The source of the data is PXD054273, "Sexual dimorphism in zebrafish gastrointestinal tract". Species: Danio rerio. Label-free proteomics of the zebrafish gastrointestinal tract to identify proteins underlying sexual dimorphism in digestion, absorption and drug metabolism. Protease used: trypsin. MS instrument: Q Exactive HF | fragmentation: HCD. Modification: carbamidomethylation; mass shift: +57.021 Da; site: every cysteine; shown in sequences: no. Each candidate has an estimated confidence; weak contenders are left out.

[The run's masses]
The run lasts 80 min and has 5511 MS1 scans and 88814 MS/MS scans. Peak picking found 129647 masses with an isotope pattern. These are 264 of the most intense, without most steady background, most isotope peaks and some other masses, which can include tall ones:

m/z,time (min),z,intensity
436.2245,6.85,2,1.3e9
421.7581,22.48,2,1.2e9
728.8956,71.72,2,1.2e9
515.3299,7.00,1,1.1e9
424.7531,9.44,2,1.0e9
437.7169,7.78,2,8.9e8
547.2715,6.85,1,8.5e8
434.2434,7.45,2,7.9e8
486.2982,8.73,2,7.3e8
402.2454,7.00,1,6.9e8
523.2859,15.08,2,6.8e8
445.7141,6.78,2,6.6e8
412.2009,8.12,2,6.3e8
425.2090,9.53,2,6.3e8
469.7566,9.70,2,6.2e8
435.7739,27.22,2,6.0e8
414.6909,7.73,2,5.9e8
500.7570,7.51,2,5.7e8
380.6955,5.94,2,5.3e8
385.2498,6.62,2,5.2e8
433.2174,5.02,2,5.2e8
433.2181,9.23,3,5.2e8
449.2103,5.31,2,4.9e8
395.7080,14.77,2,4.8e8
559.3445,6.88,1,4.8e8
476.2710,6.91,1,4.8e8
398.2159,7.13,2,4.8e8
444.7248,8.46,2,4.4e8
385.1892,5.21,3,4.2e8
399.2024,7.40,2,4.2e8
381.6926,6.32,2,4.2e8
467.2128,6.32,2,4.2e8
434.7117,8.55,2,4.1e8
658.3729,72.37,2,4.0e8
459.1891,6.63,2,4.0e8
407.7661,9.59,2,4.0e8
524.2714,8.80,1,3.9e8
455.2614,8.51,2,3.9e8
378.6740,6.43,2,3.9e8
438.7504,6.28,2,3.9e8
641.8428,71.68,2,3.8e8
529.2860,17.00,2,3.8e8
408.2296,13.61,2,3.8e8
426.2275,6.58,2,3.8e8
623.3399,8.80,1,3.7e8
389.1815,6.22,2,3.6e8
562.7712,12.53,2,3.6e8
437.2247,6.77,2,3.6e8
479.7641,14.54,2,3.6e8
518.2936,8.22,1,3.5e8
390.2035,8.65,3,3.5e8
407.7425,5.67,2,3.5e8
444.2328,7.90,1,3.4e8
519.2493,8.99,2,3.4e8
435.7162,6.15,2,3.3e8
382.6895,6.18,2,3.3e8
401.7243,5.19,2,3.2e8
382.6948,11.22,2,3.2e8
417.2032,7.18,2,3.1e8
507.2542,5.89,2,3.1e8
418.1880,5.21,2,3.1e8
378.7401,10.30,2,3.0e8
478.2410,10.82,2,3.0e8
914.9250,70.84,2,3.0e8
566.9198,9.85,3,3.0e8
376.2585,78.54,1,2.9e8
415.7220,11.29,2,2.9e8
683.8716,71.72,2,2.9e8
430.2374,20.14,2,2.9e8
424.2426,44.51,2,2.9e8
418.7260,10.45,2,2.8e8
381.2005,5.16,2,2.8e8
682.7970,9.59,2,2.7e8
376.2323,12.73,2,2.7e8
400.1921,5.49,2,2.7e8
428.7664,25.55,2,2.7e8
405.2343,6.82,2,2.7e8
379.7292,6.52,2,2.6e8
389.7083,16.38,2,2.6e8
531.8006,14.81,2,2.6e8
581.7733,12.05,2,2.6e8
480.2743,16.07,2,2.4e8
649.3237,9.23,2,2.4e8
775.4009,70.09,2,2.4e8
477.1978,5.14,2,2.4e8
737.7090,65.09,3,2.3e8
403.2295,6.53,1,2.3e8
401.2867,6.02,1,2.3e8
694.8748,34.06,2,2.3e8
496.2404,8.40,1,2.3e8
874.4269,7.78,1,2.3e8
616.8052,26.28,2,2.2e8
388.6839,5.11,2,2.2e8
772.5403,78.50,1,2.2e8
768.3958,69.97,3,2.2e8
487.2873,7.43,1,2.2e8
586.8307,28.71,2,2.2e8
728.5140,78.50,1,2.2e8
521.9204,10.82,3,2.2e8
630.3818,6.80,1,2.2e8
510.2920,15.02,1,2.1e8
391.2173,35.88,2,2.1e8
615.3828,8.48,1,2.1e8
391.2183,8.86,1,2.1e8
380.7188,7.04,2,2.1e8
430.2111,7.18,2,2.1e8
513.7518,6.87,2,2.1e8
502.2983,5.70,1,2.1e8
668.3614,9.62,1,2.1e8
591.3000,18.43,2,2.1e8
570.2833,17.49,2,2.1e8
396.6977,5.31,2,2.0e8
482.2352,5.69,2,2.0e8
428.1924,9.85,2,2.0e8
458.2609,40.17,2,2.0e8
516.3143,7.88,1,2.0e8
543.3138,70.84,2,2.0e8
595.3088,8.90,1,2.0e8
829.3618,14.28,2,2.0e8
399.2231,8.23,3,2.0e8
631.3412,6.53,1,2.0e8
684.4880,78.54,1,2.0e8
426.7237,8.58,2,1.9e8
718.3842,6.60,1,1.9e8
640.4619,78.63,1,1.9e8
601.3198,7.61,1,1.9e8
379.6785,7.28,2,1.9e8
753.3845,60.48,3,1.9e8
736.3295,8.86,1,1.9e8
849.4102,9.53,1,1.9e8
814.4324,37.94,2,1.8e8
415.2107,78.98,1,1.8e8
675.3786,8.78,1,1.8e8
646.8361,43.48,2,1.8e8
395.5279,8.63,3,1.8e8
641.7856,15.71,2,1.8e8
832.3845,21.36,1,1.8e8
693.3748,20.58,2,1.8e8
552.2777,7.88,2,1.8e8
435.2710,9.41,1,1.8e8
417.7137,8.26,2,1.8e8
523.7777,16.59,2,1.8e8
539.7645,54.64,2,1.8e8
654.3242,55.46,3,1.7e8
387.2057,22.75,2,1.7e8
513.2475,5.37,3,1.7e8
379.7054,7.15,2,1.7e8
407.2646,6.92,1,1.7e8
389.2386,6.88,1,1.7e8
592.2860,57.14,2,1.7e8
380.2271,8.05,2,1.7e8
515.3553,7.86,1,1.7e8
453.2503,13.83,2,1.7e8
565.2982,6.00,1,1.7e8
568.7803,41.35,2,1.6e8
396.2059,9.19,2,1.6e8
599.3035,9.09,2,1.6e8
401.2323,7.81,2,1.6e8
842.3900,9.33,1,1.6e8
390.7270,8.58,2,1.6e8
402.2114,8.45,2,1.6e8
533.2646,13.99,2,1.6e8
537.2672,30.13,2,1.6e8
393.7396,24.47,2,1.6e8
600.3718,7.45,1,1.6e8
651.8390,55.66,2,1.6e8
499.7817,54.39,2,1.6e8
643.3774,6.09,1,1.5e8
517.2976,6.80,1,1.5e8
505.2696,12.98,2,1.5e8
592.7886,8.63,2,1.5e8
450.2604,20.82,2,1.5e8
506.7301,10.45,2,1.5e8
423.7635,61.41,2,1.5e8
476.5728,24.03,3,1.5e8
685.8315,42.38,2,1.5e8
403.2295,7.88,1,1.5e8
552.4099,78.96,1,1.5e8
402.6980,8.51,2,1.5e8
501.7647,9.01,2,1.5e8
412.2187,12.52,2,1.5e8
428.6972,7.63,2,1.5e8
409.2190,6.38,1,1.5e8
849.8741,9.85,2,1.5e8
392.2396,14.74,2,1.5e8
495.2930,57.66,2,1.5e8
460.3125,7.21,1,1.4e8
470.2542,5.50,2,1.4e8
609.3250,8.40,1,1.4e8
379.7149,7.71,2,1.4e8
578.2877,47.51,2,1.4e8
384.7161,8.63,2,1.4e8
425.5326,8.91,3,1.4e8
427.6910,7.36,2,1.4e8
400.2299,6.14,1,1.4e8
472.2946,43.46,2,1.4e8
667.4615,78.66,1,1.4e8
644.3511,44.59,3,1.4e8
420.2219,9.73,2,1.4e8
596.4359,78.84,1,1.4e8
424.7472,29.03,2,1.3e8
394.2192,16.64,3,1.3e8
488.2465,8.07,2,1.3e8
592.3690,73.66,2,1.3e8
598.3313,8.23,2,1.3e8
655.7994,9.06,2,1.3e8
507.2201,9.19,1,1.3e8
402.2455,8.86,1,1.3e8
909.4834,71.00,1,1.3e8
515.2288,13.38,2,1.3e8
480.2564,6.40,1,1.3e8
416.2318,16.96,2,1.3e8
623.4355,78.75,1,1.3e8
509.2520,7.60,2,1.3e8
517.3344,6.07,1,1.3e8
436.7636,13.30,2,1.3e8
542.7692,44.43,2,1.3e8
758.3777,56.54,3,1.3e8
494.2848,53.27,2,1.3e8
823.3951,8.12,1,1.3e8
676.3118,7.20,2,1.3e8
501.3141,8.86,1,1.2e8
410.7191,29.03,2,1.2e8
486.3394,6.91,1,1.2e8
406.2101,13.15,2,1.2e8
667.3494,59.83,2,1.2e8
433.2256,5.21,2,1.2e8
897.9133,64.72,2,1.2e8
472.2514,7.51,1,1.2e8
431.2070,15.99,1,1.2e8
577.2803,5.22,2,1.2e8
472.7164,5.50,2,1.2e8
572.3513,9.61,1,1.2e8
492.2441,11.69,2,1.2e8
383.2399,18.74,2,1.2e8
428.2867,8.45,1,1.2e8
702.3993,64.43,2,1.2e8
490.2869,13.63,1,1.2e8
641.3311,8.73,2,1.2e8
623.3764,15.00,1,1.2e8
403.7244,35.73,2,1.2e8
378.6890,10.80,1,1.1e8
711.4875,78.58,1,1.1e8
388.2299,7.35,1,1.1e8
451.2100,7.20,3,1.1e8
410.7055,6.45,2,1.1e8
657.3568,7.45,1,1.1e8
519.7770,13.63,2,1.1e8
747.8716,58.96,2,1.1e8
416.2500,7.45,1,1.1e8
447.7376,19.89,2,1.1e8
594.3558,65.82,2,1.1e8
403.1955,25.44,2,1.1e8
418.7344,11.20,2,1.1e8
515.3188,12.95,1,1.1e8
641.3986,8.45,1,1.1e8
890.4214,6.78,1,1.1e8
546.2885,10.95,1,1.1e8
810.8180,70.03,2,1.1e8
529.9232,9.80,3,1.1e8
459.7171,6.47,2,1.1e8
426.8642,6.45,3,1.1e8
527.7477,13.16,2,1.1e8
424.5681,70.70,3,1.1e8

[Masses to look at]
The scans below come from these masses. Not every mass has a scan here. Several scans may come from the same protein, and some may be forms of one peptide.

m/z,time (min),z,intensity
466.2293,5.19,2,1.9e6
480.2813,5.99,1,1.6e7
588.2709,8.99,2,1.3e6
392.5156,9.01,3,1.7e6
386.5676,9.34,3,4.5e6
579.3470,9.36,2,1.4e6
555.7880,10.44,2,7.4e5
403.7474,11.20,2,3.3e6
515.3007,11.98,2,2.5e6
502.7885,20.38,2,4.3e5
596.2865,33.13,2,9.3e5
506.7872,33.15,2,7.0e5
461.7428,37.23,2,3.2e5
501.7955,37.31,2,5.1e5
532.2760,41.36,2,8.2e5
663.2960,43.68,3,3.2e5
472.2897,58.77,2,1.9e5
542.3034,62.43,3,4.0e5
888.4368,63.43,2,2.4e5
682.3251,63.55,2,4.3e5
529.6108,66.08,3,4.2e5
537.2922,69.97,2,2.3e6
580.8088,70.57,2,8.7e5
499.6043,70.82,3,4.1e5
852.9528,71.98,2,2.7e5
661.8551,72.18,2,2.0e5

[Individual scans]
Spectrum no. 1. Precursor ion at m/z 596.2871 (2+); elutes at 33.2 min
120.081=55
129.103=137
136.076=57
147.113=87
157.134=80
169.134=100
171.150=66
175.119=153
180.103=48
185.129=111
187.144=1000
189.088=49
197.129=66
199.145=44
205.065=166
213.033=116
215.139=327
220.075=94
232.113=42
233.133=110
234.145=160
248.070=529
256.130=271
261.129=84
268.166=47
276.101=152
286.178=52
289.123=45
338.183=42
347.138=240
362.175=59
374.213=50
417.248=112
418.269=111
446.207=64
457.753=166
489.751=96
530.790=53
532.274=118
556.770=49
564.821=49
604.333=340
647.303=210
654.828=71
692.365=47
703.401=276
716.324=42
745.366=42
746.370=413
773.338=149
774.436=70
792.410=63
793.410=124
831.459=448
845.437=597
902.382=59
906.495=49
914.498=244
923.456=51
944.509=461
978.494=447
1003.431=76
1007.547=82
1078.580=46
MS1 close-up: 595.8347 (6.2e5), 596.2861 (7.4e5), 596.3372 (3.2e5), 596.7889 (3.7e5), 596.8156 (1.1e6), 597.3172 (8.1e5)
Fragment assignments: 845.437 = y7, 248.070 = b2, 944.509 = y8, 746.370 = y6, 347.138 = b3, 647.303 = y5, 175.119 = y1, 532.274 = y4, 417.248 = y3, 220.075 = a2, 446.207 = b4
Putative peptide: SCVVVDDIER
P(correct): 99%
Source protein: N-ethylmaleimide-sensitive factor b isoform X1 (nsfb, A0ACD6B677)

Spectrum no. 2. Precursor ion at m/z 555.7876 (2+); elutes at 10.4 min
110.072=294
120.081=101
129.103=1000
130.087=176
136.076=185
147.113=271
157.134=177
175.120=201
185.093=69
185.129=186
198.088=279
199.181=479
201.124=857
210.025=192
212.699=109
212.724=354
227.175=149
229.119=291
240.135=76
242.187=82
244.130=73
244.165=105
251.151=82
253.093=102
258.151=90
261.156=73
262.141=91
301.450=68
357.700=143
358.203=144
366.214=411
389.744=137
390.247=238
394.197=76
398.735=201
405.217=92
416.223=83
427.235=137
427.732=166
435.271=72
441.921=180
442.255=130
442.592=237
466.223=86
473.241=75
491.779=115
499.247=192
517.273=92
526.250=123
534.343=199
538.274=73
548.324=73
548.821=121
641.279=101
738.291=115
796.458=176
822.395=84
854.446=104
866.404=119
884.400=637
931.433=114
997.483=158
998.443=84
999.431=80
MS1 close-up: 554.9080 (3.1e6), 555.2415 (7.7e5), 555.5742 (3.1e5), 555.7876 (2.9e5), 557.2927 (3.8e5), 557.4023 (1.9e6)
Fragment assignments: 129.103 = y1-18, 884.400 = y7, 199.181 = a2, 147.113 = y1, 499.247 = y8^2, 136.076 = imm Y, 130.087 = y1-17, 997.483 = y8, 227.175 = b2, 526.250 = y4, 641.279 = y5, 262.141 = y2, 244.130 = y2-18
Putative peptide: IIDKDTYDK
P(correct): 99%
Source protein: Plectin (pleca, A0A8M9P1W1)

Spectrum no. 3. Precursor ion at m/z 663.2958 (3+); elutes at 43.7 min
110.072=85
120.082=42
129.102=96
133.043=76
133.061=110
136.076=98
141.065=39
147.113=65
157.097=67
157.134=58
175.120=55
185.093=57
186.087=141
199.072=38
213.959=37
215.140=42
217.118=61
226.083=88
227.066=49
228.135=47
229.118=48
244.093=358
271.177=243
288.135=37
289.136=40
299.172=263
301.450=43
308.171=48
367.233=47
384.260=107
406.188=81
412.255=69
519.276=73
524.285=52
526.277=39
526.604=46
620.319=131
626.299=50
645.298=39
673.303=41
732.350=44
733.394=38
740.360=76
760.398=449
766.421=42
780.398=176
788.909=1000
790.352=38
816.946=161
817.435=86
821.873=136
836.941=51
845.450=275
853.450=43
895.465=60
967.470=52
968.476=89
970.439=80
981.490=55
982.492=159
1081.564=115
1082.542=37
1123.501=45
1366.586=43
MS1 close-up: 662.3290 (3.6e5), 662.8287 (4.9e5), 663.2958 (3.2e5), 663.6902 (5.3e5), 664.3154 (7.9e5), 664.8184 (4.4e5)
Fragment assignments: 821.873 = y13^2, 620.319 = y5, 136.076 = imm Y, 406.188 = y3, 133.043 = imm C(cam), 740.360 = y12^2, 519.276 = y4, 157.097 = a2, 185.093 = b2, 175.120 = y1, 626.299 = y10^2, 1123.501 = y9, 1366.586 = y11, 733.394 = y6
Putative peptide: SPCYIDKDCDLTIACR as its M+1 isotope
P(correct): 90%
Source protein: Aldehyde dehydrogenase family 3 member A2b isoform X1 (aldh3a2b, A0AC58I8M7)

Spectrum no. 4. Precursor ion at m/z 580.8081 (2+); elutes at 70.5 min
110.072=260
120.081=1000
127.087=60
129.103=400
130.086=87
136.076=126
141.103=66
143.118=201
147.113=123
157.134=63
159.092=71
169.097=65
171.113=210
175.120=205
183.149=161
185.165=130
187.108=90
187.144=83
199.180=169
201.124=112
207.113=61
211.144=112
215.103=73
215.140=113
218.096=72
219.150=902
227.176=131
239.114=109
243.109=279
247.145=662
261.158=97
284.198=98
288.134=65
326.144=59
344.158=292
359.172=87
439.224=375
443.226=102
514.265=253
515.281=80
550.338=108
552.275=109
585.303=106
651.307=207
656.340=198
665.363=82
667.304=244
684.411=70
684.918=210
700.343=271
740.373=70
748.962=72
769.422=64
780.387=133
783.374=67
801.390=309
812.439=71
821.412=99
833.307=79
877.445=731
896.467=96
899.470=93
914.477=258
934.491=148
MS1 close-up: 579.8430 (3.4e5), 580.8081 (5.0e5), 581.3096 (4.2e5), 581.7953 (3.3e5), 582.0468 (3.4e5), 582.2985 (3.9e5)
Fragment assignments: 120.081 = imm F, 219.150 = a2, 247.145 = b2, 801.390 = y7, 344.158 = y3, 243.109 = y2, 700.343 = y6, 110.072 = imm H, 914.477 = y8, 514.265 = y5, 171.113 = int(AV), 143.118 = int(AV-28), 215.140 = int(LT), 201.124 = int(VT), 239.114 = int(TH), 443.226 = y4, 261.158 = int(FL), 896.467 = y8-18, 359.172 = int(TWA), 187.144 = int(LT-28), 159.092 = imm W, 783.374 = y7-18, 288.134 = int(TW), 326.144 = y3-18
Putative peptide: VFLTWAVTHS
P(correct): 99%
Source protein: Very-long-chain (3R)-3-hydroxyacyl-CoA dehydratase (hacd2, A0A8M1PG07)

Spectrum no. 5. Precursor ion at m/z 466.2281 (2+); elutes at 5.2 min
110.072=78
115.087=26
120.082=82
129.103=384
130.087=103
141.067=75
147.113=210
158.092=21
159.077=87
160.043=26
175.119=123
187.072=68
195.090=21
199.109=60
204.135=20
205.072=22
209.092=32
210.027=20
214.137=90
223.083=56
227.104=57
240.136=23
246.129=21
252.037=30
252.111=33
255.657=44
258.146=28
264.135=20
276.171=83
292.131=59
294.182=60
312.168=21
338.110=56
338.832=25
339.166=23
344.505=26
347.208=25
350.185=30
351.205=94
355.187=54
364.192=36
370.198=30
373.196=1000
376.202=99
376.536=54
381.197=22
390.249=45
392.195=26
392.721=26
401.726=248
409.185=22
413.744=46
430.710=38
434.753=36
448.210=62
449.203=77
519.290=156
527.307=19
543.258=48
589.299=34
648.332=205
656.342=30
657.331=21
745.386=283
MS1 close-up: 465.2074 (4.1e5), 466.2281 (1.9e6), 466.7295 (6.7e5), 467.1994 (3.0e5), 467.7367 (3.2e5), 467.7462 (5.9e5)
Fragment assignments: 373.196 = y6^2, 745.386 = y6, 648.332 = y5, 519.290 = y4, 175.119 = y1, 159.077 = a2, 187.072 = b2, 199.109 = int(PE-28), 227.104 = int(PE), 390.249 = y3, 430.710 = y7^2, 364.192 = y6-18^2, 209.092 = int(PE-18), 158.092 = y1-17
Putative peptide: ADPEESKR
P(correct): 95%
Source protein: Endoplasmic reticulum transmembrane protein (bcap29, Q4VBR6)

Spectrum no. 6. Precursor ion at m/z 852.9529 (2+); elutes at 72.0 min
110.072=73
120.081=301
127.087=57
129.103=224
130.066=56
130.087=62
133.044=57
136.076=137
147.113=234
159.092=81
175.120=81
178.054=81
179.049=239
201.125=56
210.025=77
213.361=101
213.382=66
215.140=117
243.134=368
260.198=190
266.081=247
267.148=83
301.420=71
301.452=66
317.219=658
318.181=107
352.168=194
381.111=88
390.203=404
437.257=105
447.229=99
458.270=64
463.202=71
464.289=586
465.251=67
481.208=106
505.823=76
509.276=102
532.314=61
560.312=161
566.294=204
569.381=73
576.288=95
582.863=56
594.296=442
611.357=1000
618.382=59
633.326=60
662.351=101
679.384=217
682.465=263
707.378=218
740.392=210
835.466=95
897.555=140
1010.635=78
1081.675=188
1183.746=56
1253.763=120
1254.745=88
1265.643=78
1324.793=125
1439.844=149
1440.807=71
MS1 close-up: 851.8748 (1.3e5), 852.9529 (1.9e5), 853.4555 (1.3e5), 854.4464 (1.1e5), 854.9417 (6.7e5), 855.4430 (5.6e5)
Fragment assignments: 682.465 = b6, 266.081 = y2, 179.049 = y1, 1081.675 = b10, 1439.844 = b14, 897.555 = b8, 1324.793 = b13, 1253.763 = b12, 381.111 = y3, 1010.635 = b9, 505.823 = b9^2, 569.381 = b5, 618.382 = b12-18^2, 133.044 = imm C(cam), 582.863 = b11-18^2
Putative peptide: RVVTLISQLATAADSC
P(correct): 99%
Source protein: Endoplasmic reticulum transmembrane protein (bcap29, Q4VBR6)

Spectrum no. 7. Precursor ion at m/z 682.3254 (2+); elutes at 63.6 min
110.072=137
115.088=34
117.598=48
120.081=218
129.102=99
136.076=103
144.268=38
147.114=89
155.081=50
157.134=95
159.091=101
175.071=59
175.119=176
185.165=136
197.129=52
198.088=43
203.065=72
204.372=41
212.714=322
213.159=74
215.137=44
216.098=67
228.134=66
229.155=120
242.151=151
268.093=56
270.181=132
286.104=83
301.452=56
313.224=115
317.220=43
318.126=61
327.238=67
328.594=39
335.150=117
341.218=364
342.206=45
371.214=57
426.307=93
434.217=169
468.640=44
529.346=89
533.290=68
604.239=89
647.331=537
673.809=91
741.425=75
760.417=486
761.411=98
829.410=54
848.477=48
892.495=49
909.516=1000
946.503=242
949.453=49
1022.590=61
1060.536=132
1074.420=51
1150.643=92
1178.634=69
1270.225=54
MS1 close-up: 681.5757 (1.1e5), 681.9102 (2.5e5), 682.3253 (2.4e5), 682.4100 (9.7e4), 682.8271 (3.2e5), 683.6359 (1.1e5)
Fragment assignments: 647.331 = y5, 760.417 = y6, 946.503 = y7, 175.119 = y1, 434.217 = y3, 1060.536 = y8, 335.150 = y2, 159.091 = imm W, 673.809 = precursor-17^2, 604.239 = b5, 286.104 = b3-18, 203.065 = b2, 533.290 = y4, 318.126 = y2-17, 175.071 = a2
Putative peptide: DSTNWINVVCR
P(correct): 99%
Source protein: Protein furry homolog-like isoform X1 (fryl, A0AC58I3F5)

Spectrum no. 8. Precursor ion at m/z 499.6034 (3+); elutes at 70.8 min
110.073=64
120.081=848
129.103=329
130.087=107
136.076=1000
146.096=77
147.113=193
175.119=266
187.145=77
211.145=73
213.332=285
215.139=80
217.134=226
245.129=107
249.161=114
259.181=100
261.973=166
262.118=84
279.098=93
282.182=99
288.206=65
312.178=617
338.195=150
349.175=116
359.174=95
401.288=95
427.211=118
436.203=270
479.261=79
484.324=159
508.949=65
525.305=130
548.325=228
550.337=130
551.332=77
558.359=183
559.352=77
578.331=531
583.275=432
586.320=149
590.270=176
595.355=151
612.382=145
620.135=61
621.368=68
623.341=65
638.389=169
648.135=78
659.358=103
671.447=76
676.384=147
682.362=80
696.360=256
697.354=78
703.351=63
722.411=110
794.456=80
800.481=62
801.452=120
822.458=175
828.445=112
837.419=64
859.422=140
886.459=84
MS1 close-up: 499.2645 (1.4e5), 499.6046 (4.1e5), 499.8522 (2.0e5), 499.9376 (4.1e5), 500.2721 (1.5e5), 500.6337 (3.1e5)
Fragment assignments: 136.076 = imm Y, 120.081 = imm F, 583.275 = y5, 129.103 = y1-18, 436.203 = y4, 696.360 = y6, 147.113 = y1, 638.389 = b6, 859.422 = y7, 525.305 = b5, 801.452 = b7, 349.175 = y3, 130.087 = y1-17, 282.182 = int(PLA), 621.368 = b6-17
Putative peptide: DKPLALYIFSSDK
P(correct): 95%
Source protein: Aldehyde dehydrogenase family 3 member A2b isoform X1 (aldh3a2b, A0AC58I8M7)

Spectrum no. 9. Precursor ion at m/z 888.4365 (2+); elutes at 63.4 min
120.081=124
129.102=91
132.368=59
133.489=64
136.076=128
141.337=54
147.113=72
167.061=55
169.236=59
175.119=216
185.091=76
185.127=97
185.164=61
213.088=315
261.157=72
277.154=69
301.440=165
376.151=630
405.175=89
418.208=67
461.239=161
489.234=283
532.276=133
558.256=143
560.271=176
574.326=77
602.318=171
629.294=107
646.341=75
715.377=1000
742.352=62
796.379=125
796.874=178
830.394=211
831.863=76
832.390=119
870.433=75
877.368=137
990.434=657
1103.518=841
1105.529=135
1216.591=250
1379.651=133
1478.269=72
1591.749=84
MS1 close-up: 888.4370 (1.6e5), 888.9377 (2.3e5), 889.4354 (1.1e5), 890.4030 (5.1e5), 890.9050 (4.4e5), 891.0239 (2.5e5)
Fragment assignments: 715.377 = y6, 1103.518 = y9, 990.434 = y8, 376.151 = int(PDY), 213.088 = int(PD), 489.234 = int(PDYI), 1216.591 = y10, 175.119 = y1, 830.394 = y7, 560.271 = b5, 602.318 = int(PDYIL), 1379.651 = y11, 532.276 = a5, 136.076 = imm Y, 796.379 = y13^2, 185.127 = b2, 1591.749 = y13, 185.091 = int(PS), 277.154 = int(YI), 418.208 = y3
Putative peptide: IAPDYILCDPSIQDR
P(correct): 99%
Source protein: Aldehyde dehydrogenase family 3 member A2b isoform X1 (aldh3a2b, A0AC58I8M7)

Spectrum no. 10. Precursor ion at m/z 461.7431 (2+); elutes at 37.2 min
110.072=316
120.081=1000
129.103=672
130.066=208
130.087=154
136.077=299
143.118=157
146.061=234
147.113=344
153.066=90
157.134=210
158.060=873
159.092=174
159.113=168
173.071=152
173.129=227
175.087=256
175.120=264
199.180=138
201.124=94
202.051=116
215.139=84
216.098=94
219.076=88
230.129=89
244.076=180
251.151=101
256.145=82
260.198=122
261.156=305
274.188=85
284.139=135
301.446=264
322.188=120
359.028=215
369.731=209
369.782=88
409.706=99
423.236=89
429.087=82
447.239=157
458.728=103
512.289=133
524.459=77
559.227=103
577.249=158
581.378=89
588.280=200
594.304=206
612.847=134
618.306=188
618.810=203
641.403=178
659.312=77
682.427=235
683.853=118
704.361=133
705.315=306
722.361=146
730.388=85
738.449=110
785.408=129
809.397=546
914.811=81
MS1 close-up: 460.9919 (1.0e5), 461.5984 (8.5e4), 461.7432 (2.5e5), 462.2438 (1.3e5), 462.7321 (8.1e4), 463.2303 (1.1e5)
Fragment assignments: 120.081 = imm F, 129.103 = y1-18, 809.397 = y6, 147.113 = y1, 261.156 = y2, 173.129 = a2, 594.304 = y4, 159.092 = imm W, 447.239 = y3, 130.087 = y1-17, 722.361 = y5, 201.124 = b2
Putative peptide: LSQFWNK
P(correct): 99%
Source protein: Endoplasmic reticulum transmembrane protein (bcap29, Q4VBR6)

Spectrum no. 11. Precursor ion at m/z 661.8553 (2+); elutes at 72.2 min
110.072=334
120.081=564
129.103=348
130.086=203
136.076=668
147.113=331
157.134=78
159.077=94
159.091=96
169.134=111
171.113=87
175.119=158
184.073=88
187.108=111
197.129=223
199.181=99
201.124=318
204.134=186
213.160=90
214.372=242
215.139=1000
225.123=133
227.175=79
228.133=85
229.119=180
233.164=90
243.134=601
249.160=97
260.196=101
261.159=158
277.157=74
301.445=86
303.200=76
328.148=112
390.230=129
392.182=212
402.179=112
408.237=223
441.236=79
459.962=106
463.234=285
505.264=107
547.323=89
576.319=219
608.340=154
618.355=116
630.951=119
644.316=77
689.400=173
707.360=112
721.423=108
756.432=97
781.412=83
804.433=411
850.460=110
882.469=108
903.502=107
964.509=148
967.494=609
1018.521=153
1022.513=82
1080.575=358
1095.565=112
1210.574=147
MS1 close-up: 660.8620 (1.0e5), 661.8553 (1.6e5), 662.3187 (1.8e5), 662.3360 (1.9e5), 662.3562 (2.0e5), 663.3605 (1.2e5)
Fragment assignments: 215.139 = a2, 136.076 = imm Y, 967.494 = y8, 243.134 = b2, 804.433 = y7, 1080.575 = y9, 129.103 = y1-18, 147.113 = y1, 201.124 = int(DL-28), 463.234 = y4, 576.319 = y5, 392.182 = int(IYD), 130.086 = y1-17, 204.134 = y2, 229.119 = int(DL), 689.400 = y6, 225.123 = b2-18, 187.108 = y2-17, 505.264 = int(IIYD), 199.181 = int(II-28), 249.160 = int(IY-28), 227.175 = int(II), 303.200 = y3, 277.157 = int(IY)
Putative peptide: EIIYDLLCVGK
P(correct): 99%
Source protein: Protein furry homolog-like isoform X1 (fryl, A0AC58I3F5)

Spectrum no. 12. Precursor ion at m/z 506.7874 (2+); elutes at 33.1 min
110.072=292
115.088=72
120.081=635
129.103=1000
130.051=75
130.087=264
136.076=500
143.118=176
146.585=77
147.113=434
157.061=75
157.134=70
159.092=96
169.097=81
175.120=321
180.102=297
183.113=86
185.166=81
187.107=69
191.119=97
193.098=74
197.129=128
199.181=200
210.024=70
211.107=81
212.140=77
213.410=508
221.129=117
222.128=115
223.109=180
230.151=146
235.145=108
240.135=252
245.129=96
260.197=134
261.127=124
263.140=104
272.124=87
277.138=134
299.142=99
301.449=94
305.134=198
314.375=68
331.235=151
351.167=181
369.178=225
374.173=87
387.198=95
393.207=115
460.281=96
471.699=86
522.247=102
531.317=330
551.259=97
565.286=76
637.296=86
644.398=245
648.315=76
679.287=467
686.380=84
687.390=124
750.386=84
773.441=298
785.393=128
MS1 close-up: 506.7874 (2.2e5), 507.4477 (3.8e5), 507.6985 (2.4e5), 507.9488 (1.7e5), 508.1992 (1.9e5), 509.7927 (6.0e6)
Fragment assignments: 129.103 = y1-18, 147.113 = y1, 531.317 = y5, 773.441 = y7, 130.087 = y1-17, 240.135 = b2, 644.398 = y6, 369.178 = b3, 351.167 = b3-18, 223.109 = b2-17, 331.235 = y3, 260.197 = y2, 460.281 = y4, 272.124 = int(AEA), 212.140 = a2
Putative peptide: [-17.0265]-QKEIAEALK
P(correct): 99%
Source protein: Aldehyde dehydrogenase family 3 member A2b isoform X1 (aldh3a2b, A0AC58I8M7)

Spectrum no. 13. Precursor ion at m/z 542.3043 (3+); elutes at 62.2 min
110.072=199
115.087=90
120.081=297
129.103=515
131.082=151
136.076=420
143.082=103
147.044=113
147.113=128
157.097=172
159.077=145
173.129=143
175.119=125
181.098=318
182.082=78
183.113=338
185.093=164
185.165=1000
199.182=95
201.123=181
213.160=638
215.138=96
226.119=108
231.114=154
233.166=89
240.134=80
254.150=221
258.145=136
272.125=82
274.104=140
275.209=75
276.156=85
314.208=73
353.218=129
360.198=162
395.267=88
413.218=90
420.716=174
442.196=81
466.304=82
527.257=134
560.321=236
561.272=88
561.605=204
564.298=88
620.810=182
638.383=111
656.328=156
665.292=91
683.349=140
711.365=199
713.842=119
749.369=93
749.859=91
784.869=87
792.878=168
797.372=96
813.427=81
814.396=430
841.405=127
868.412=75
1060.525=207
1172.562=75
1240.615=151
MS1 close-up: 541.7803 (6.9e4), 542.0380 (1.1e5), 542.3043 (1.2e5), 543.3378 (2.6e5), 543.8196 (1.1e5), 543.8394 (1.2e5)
Relative to scan 8, this peptide measures about 128.10 Da heavier. Recurring here: scan 8's b6 and y1. Moved by the same mass: that scan's y4 to 564.298 (y5 here), y5 to 711.365 (y6 here).
Fragment assignments: 129.103 = y1-18, 136.076 = imm Y, 120.081 = imm F, 254.150 = b5-18^2, 711.365 = y6, 147.113 = y1, 638.383 = b6, 226.119 = b2-18, 564.298 = y5, 275.209 = y2
Putative peptide: DKPLALYIFSSDKK
P(correct): 90%
Source protein: Aldehyde dehydrogenase family 3 member A2b isoform X1 (aldh3a2b, A0AC58I8M7)

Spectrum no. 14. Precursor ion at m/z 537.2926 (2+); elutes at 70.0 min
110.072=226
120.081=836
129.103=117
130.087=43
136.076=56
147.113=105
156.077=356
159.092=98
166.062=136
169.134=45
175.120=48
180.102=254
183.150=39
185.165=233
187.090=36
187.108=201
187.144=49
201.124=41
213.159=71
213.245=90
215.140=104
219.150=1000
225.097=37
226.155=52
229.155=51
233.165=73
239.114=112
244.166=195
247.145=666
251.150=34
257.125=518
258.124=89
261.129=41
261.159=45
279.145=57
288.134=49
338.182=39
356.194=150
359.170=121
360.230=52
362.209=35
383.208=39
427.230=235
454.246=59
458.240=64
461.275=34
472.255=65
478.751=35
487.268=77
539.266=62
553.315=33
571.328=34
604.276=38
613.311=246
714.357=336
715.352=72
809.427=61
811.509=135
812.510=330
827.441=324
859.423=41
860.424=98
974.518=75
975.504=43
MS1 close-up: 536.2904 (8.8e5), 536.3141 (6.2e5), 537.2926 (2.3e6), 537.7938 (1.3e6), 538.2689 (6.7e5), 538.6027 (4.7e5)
Compared with scan 4, this peptide measures about 87.03 Da lighter. Shared peaks include that scan's b2. Shifted by that mass: scan 4's y2 to 156.077 (y1 here), y3 to 257.125 (y2 here), y4 to 356.194 (y3 here), y5 to 427.230 (y4 here), y6 to 613.311 (y5 here).
Fragment assignments: 219.150 = a2, 120.081 = imm F, 247.145 = b2, 257.125 = y2, 156.077 = y1, 714.357 = y6, 827.441 = y7, 613.311 = y5, 427.230 = y4, 110.072 = imm H, 356.194 = y3, 359.170 = int(TWA), 239.114 = y2-18, 215.140 = int(LT), 159.092 = imm W, 258.124 = int(WA), 974.518 = y8, 233.165 = int(FL-28), 472.255 = int(LTWA), 458.240 = int(TWAV), 809.427 = y7-18, 360.230 = b3, 288.134 = int(TW), 187.144 = int(LT-28), 261.159 = int(FL), 201.124 = int(VT), 338.182 = y3-18, 362.209 = int(FLT), 478.751 = y8-18^2, 461.275 = b4
Putative peptide: VFLTWAVTH
P(correct): 99%
Source protein: Very-long-chain (3R)-3-hydroxyacyl-CoA dehydratase (hacd2, A0A8M1PG07)

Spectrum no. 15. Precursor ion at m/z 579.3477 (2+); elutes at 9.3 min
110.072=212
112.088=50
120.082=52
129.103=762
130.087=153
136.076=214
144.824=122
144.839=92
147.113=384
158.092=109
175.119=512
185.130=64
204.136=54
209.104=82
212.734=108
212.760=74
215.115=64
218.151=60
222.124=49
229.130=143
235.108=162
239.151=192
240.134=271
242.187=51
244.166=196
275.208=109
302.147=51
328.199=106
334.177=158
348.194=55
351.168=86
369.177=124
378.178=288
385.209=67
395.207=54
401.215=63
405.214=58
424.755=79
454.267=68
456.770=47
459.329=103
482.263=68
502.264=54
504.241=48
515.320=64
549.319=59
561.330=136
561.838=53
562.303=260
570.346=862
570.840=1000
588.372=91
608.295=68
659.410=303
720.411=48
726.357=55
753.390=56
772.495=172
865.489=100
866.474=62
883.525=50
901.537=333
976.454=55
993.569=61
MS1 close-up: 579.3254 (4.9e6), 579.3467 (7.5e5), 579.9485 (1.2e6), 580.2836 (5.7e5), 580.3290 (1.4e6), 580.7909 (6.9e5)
Fragment assignments: 570.840 = precursor-17^2, 570.346 = precursor-18^2, 129.103 = y1-18, 147.113 = y1, 901.537 = y8, 659.410 = y6, 240.134 = b2-17, 239.151 = b2-18, 772.495 = y7, 130.087 = y1-17, 369.177 = b3-17, 275.208 = y2, 459.329 = y4, 588.372 = y5, 482.263 = b4-17, 385.209 = int(IAEA), 515.320 = y9^2, 185.130 = int(IA), 993.569 = b9-18, 242.187 = int(LK), 883.525 = y8-18
Putative peptide: QKEIAEALKK
P(correct): 99%
Source protein: Aldehyde dehydrogenase family 3 member A2b isoform X1 (aldh3a2b, A0AC58I8M7)
Likely co-fragmented peptide: VQHASPAASYSHTPER (3+, m/z 579.95): 175.119 = y1, 401.215 = y3, 502.264 = y4, 726.357 = y6, 976.454 = y8

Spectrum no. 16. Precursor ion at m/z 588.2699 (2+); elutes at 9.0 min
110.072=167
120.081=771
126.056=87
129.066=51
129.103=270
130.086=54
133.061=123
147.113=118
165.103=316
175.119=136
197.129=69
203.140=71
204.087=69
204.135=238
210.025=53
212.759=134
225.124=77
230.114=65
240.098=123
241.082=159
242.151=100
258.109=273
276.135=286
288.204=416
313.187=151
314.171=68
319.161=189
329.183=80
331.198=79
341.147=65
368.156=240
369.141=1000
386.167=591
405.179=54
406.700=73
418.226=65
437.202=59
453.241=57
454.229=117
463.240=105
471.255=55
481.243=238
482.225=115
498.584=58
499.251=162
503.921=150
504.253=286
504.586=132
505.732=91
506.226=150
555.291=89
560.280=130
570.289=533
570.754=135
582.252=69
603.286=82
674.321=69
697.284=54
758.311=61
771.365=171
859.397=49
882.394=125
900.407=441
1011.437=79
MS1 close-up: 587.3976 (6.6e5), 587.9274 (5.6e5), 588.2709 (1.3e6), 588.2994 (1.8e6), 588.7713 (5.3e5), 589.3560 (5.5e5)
Fragment assignments: 120.081 = imm F, 900.407 = y8, 276.135 = b2, 129.103 = y1-18, 204.135 = y2, 319.161 = y3, 771.365 = y7, 110.072 = imm H, 506.226 = y9-17^2, 882.394 = y8-18, 147.113 = y1, 505.732 = y9-18^2, 555.291 = y5, 1011.437 = y9-17, 418.226 = y4, 758.311 = b6, 130.086 = y1-17, 405.179 = b3
Putative peptide: FQESEHVN[+0.9840]GK
P(correct): 98%
Source protein: Activated leukocyte cell adhesion molecule b (alcamb, F1QE54)

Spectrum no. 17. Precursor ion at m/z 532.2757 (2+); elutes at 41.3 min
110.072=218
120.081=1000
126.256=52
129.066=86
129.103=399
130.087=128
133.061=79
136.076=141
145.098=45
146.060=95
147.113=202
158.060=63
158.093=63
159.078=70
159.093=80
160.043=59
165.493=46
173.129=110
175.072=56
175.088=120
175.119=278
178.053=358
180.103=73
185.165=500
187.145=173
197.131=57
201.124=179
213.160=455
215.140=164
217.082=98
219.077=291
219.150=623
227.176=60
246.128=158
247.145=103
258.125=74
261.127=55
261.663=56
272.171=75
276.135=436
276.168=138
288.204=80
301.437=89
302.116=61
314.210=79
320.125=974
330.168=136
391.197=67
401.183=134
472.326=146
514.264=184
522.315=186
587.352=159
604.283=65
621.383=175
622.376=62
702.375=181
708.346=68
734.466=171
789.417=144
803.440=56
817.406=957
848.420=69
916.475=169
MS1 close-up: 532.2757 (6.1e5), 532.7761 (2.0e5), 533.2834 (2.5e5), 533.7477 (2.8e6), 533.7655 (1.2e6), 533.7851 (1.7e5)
Fragment assignments: 120.081 = imm F, 817.406 = y7, 219.150 = a2, 175.119 = y1, 702.375 = y6, 916.475 = y8, 587.352 = y5, 472.326 = y4, 247.145 = b2, 288.204 = y2, 158.093 = y1-17
Putative peptide: FVDDDALIR
P(correct): 99%
Source protein: Phosphorylase, glycogen, muscle b isoform X1 (pygmb, A0AC58FYK6)

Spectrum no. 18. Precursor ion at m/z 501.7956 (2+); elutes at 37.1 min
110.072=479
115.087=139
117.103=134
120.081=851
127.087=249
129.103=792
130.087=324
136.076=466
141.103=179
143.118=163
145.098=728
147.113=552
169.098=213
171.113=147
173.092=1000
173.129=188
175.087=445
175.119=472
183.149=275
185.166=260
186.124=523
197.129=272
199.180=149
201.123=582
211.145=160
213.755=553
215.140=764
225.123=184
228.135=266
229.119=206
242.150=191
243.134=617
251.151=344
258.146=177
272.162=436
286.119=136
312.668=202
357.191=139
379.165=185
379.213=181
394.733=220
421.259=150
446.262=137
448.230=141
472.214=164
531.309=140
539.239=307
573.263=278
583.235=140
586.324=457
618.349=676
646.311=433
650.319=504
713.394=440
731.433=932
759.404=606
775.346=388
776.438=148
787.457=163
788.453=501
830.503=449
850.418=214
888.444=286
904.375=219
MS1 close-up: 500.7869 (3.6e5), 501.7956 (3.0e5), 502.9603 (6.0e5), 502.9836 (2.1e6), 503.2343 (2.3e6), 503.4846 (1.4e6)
Fragment assignments: 173.092 = b2, 731.433 = y7, 129.103 = y1-18, 145.098 = a2, 618.349 = y6, 147.113 = y1, 830.503 = y8, 272.162 = b3, 130.087 = y1-17, 258.146 = y2-18, 531.309 = y5
Putative peptide: TAVLSALAEK
P(correct): 90%
Source protein: Alanine aminotransferase 2-like (gpt2l, Q6NYL5)
Likely co-fragmented peptide: IHQCISIGM[+15.9949]LADK (3+, m/z 501.25): 251.151 = b2, 379.213 = b3, 446.262 = y4, 539.239 = b4, 650.319 = y6

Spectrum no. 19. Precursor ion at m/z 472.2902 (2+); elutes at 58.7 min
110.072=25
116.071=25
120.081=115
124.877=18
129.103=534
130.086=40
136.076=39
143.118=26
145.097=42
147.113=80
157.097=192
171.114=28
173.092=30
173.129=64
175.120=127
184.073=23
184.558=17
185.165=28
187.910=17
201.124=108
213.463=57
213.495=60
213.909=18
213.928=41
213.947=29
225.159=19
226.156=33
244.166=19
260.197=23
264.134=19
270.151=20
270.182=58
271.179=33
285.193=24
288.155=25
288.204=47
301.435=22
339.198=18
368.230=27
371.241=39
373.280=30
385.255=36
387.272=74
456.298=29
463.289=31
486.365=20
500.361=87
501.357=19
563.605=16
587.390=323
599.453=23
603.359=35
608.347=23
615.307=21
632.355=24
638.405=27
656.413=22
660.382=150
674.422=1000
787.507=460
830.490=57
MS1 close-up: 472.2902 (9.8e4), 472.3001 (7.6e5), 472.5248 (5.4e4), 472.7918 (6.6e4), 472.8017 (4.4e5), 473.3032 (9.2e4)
Fragment assignments: 660.382 = y6, 175.120 = y1, 120.081 = imm F, 830.490 = y8, 288.204 = y2, 385.255 = y3, 603.359 = y5, 271.179 = y2-17, 463.289 = precursor-18^2, 456.298 = y4, 171.114 = b2, 368.230 = y3-17, 143.118 = a2
Putative peptide: LGIGFAPIR
P(correct): 99%
Source protein: Adenine phosphoribosyltransferase (aprt, Q6PEI8)
Likely co-fragmented peptide: GVISSLVLR (2+, m/z 472.30): 157.097 = b2, 270.182 = b3, 387.272 = y3, 587.390 = y5, 674.422 = y6, 787.507 = y7

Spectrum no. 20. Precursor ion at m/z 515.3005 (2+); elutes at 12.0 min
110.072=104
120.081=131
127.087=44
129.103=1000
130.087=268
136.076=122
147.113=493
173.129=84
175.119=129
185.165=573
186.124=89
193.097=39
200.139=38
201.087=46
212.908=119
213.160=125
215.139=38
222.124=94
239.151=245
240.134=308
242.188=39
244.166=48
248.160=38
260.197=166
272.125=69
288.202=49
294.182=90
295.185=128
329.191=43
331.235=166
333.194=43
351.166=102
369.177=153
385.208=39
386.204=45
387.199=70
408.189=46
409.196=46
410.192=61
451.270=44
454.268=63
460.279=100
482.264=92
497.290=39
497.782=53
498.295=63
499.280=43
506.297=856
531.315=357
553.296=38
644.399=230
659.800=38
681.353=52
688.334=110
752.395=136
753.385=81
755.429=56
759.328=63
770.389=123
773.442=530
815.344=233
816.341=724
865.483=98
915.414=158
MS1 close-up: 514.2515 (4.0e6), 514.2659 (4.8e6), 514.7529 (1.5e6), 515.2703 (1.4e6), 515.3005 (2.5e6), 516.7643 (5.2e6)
Relative to scan 12, this peptide measures about 17.03 Da heavier. The peaks in common include scan 12's y1, y2, y3, y4, y5, y6 and y7. Shifted by that mass: scan 12's b3 to 386.204.
Fragment assignments: 129.103 = y1-18, 506.297 = precursor-18^2, 773.442 = y7, 147.113 = y1, 531.315 = y5, 240.134 = b2-17, 130.087 = y1-17, 239.151 = b2-18, 644.399 = y6, 331.235 = y3, 260.197 = y2, 369.177 = b3-17, 752.395 = b7-18, 460.279 = y4, 865.483 = b8-18, 482.264 = b4-17, 753.385 = b7-17, 272.125 = int(AEA), 755.429 = y7-18, 681.353 = b6-18, 201.087 = int(AE), 386.204 = b3, 451.270 = y8^2, 385.208 = int(IAEA), 242.188 = y2-18, 553.296 = b5-17
Putative peptide: QKEIAEALK
P(correct): 99%
Source protein: Aldehyde dehydrogenase family 3 member A2b isoform X1 (aldh3a2b, A0AC58I8M7)

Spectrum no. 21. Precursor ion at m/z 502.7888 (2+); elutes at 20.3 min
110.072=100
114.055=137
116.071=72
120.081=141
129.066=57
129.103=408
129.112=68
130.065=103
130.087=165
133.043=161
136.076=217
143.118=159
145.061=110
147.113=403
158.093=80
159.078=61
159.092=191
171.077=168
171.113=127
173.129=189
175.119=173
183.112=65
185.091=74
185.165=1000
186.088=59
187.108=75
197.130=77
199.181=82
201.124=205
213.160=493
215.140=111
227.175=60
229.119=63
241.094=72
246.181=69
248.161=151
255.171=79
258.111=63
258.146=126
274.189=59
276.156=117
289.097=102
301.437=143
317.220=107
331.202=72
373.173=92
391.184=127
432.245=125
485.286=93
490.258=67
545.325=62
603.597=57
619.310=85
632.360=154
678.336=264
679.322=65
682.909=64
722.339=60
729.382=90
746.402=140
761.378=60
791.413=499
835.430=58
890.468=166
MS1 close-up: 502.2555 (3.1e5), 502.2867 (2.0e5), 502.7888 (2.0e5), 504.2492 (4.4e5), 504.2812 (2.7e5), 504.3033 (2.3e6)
Fragment assignments: 185.165 = a2, 791.413 = y7, 213.160 = b2, 129.103 = y1-18, 147.113 = y1, 678.336 = y6, 890.468 = y8, 130.087 = y1-17, 391.184 = y3, 258.146 = y2-18, 276.156 = y2, 373.173 = y3-18, 490.258 = y4
Putative peptide: IVISTVDEK as its M+1 isotope
P(correct): 99%
Source protein: Plectin (pleca, A0A8M9P1W1)

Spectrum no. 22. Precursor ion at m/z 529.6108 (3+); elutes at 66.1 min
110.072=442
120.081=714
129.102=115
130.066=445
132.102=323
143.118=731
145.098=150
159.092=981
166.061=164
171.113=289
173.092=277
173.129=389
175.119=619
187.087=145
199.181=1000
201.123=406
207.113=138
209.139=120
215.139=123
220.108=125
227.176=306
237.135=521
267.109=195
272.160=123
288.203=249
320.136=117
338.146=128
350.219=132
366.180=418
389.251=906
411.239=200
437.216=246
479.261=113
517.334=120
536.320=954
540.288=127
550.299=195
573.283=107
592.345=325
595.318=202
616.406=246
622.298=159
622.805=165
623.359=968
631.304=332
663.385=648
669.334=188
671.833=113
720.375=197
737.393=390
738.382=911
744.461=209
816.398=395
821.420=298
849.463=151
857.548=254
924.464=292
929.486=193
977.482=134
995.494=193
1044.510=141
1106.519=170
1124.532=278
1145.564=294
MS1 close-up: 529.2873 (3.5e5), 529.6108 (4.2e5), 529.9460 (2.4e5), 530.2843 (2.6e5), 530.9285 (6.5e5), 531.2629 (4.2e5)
Fragment assignments: 143.118 = a2, 120.081 = imm F, 175.119 = y1, 110.072 = imm H, 366.180 = int(EHV), 816.398 = y6, 1145.564 = y9, 171.113 = b2, 411.239 = y3, 929.486 = y7, 669.334 = y5, 1044.510 = y8, 540.288 = y4, 272.160 = b3, 573.283 = y9^2
Putative peptide: AVTAVTDLFEEHVR
P(correct): 99%
Source protein: Adenine phosphoribosyltransferase (aprt, Q6PEI8)
Likely co-fragmented peptide: IIVHEAWNSFTIR (3+, m/z 529.29): 227.176 = b2, 288.203 = y2, 389.251 = y3, 536.320 = y4, 592.345 = b5, 663.385 = b6, 737.393 = y6, 849.463 = b7

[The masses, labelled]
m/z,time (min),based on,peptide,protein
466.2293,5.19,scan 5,ADPEESKR,bcap29
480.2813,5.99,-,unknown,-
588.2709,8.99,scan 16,FQESEHVN[+0.9840]GK,alcamb
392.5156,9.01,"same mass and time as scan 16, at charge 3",FQESEHVN[+0.9840]GK,alcamb
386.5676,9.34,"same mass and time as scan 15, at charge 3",QKEIAEALKK,aldh3a2b
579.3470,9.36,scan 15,QKEIAEALKK,aldh3a2b
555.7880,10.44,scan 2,IIDKDTYDK,pleca
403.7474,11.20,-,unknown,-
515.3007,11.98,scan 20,QKEIAEALK,aldh3a2b
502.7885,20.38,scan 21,IVISTVDEK as its M+1 isotope,pleca
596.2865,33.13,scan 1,SCVVVDDIER,nsfb
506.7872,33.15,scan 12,[-17.0265]-QKEIAEALK,aldh3a2b
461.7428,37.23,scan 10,LSQFWNK,bcap29
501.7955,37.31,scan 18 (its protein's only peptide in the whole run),TAVLSALAEK,gpt2l (rests on one peptide)
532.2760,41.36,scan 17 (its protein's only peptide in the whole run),FVDDDALIR,pygmb (rests on one peptide)
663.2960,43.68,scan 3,SPCYIDKDCDLTIACR as its M+1 isotope,aldh3a2b
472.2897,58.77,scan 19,LGIGFAPIR,aprt
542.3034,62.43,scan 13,DKPLALYIFSSDKK,aldh3a2b
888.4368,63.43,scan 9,IAPDYILCDPSIQDR,aldh3a2b
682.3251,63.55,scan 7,DSTNWINVVCR,fryl
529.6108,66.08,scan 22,AVTAVTDLFEEHVR,aprt
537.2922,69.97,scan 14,VFLTWAVTH,hacd2
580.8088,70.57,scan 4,VFLTWAVTHS,hacd2
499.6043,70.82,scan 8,DKPLALYIFSSDK,aldh3a2b
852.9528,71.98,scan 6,RVVTLISQLATAADSC,bcap29
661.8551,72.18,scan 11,EIIYDLLCVGK,fryl

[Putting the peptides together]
- Scans 2 and 21: 2 peptides of Plectin (pleca, A0A8M9P1W1). These scans cover residues 3495-3503 and 3528-3536 of its 4778 residues.
- Scans 3, 8, 9, 12, 13, 15 and 20: 6 peptides of Aldehyde dehydrogenase family 3 member A2b isoform X1 (aldh3a2b, A0AC58I8M7). These scans cover residues 41-50, 215-230, 245-259 and 359-372 of its 490 residues.
- Scans 4 and 14: 2 peptides of Very-long-chain (3R)-3-hydroxyacyl-CoA dehydratase (hacd2, A0A8M1PG07). These scans cover residues 105-114 of its 244 residues.
- Scans 5, 6 and 10: 3 peptides of Endoplasmic reticulum transmembrane protein (bcap29, Q4VBR6). These scans cover residues 44-50, 118-133 and 171-178 of its 240 residues.
- Scans 7 and 11: 2 peptides of Protein furry homolog-like isoform X1 (fryl, A0AC58I3F5). These scans cover residues 540-550 and 2295-2305 of its 3216 residues.
- Scans 19 and 22: 2 peptides of Adenine phosphoribosyltransferase (aprt, Q6PEI8). These scans cover residues 37-50 and 77-85 of its 177 residues.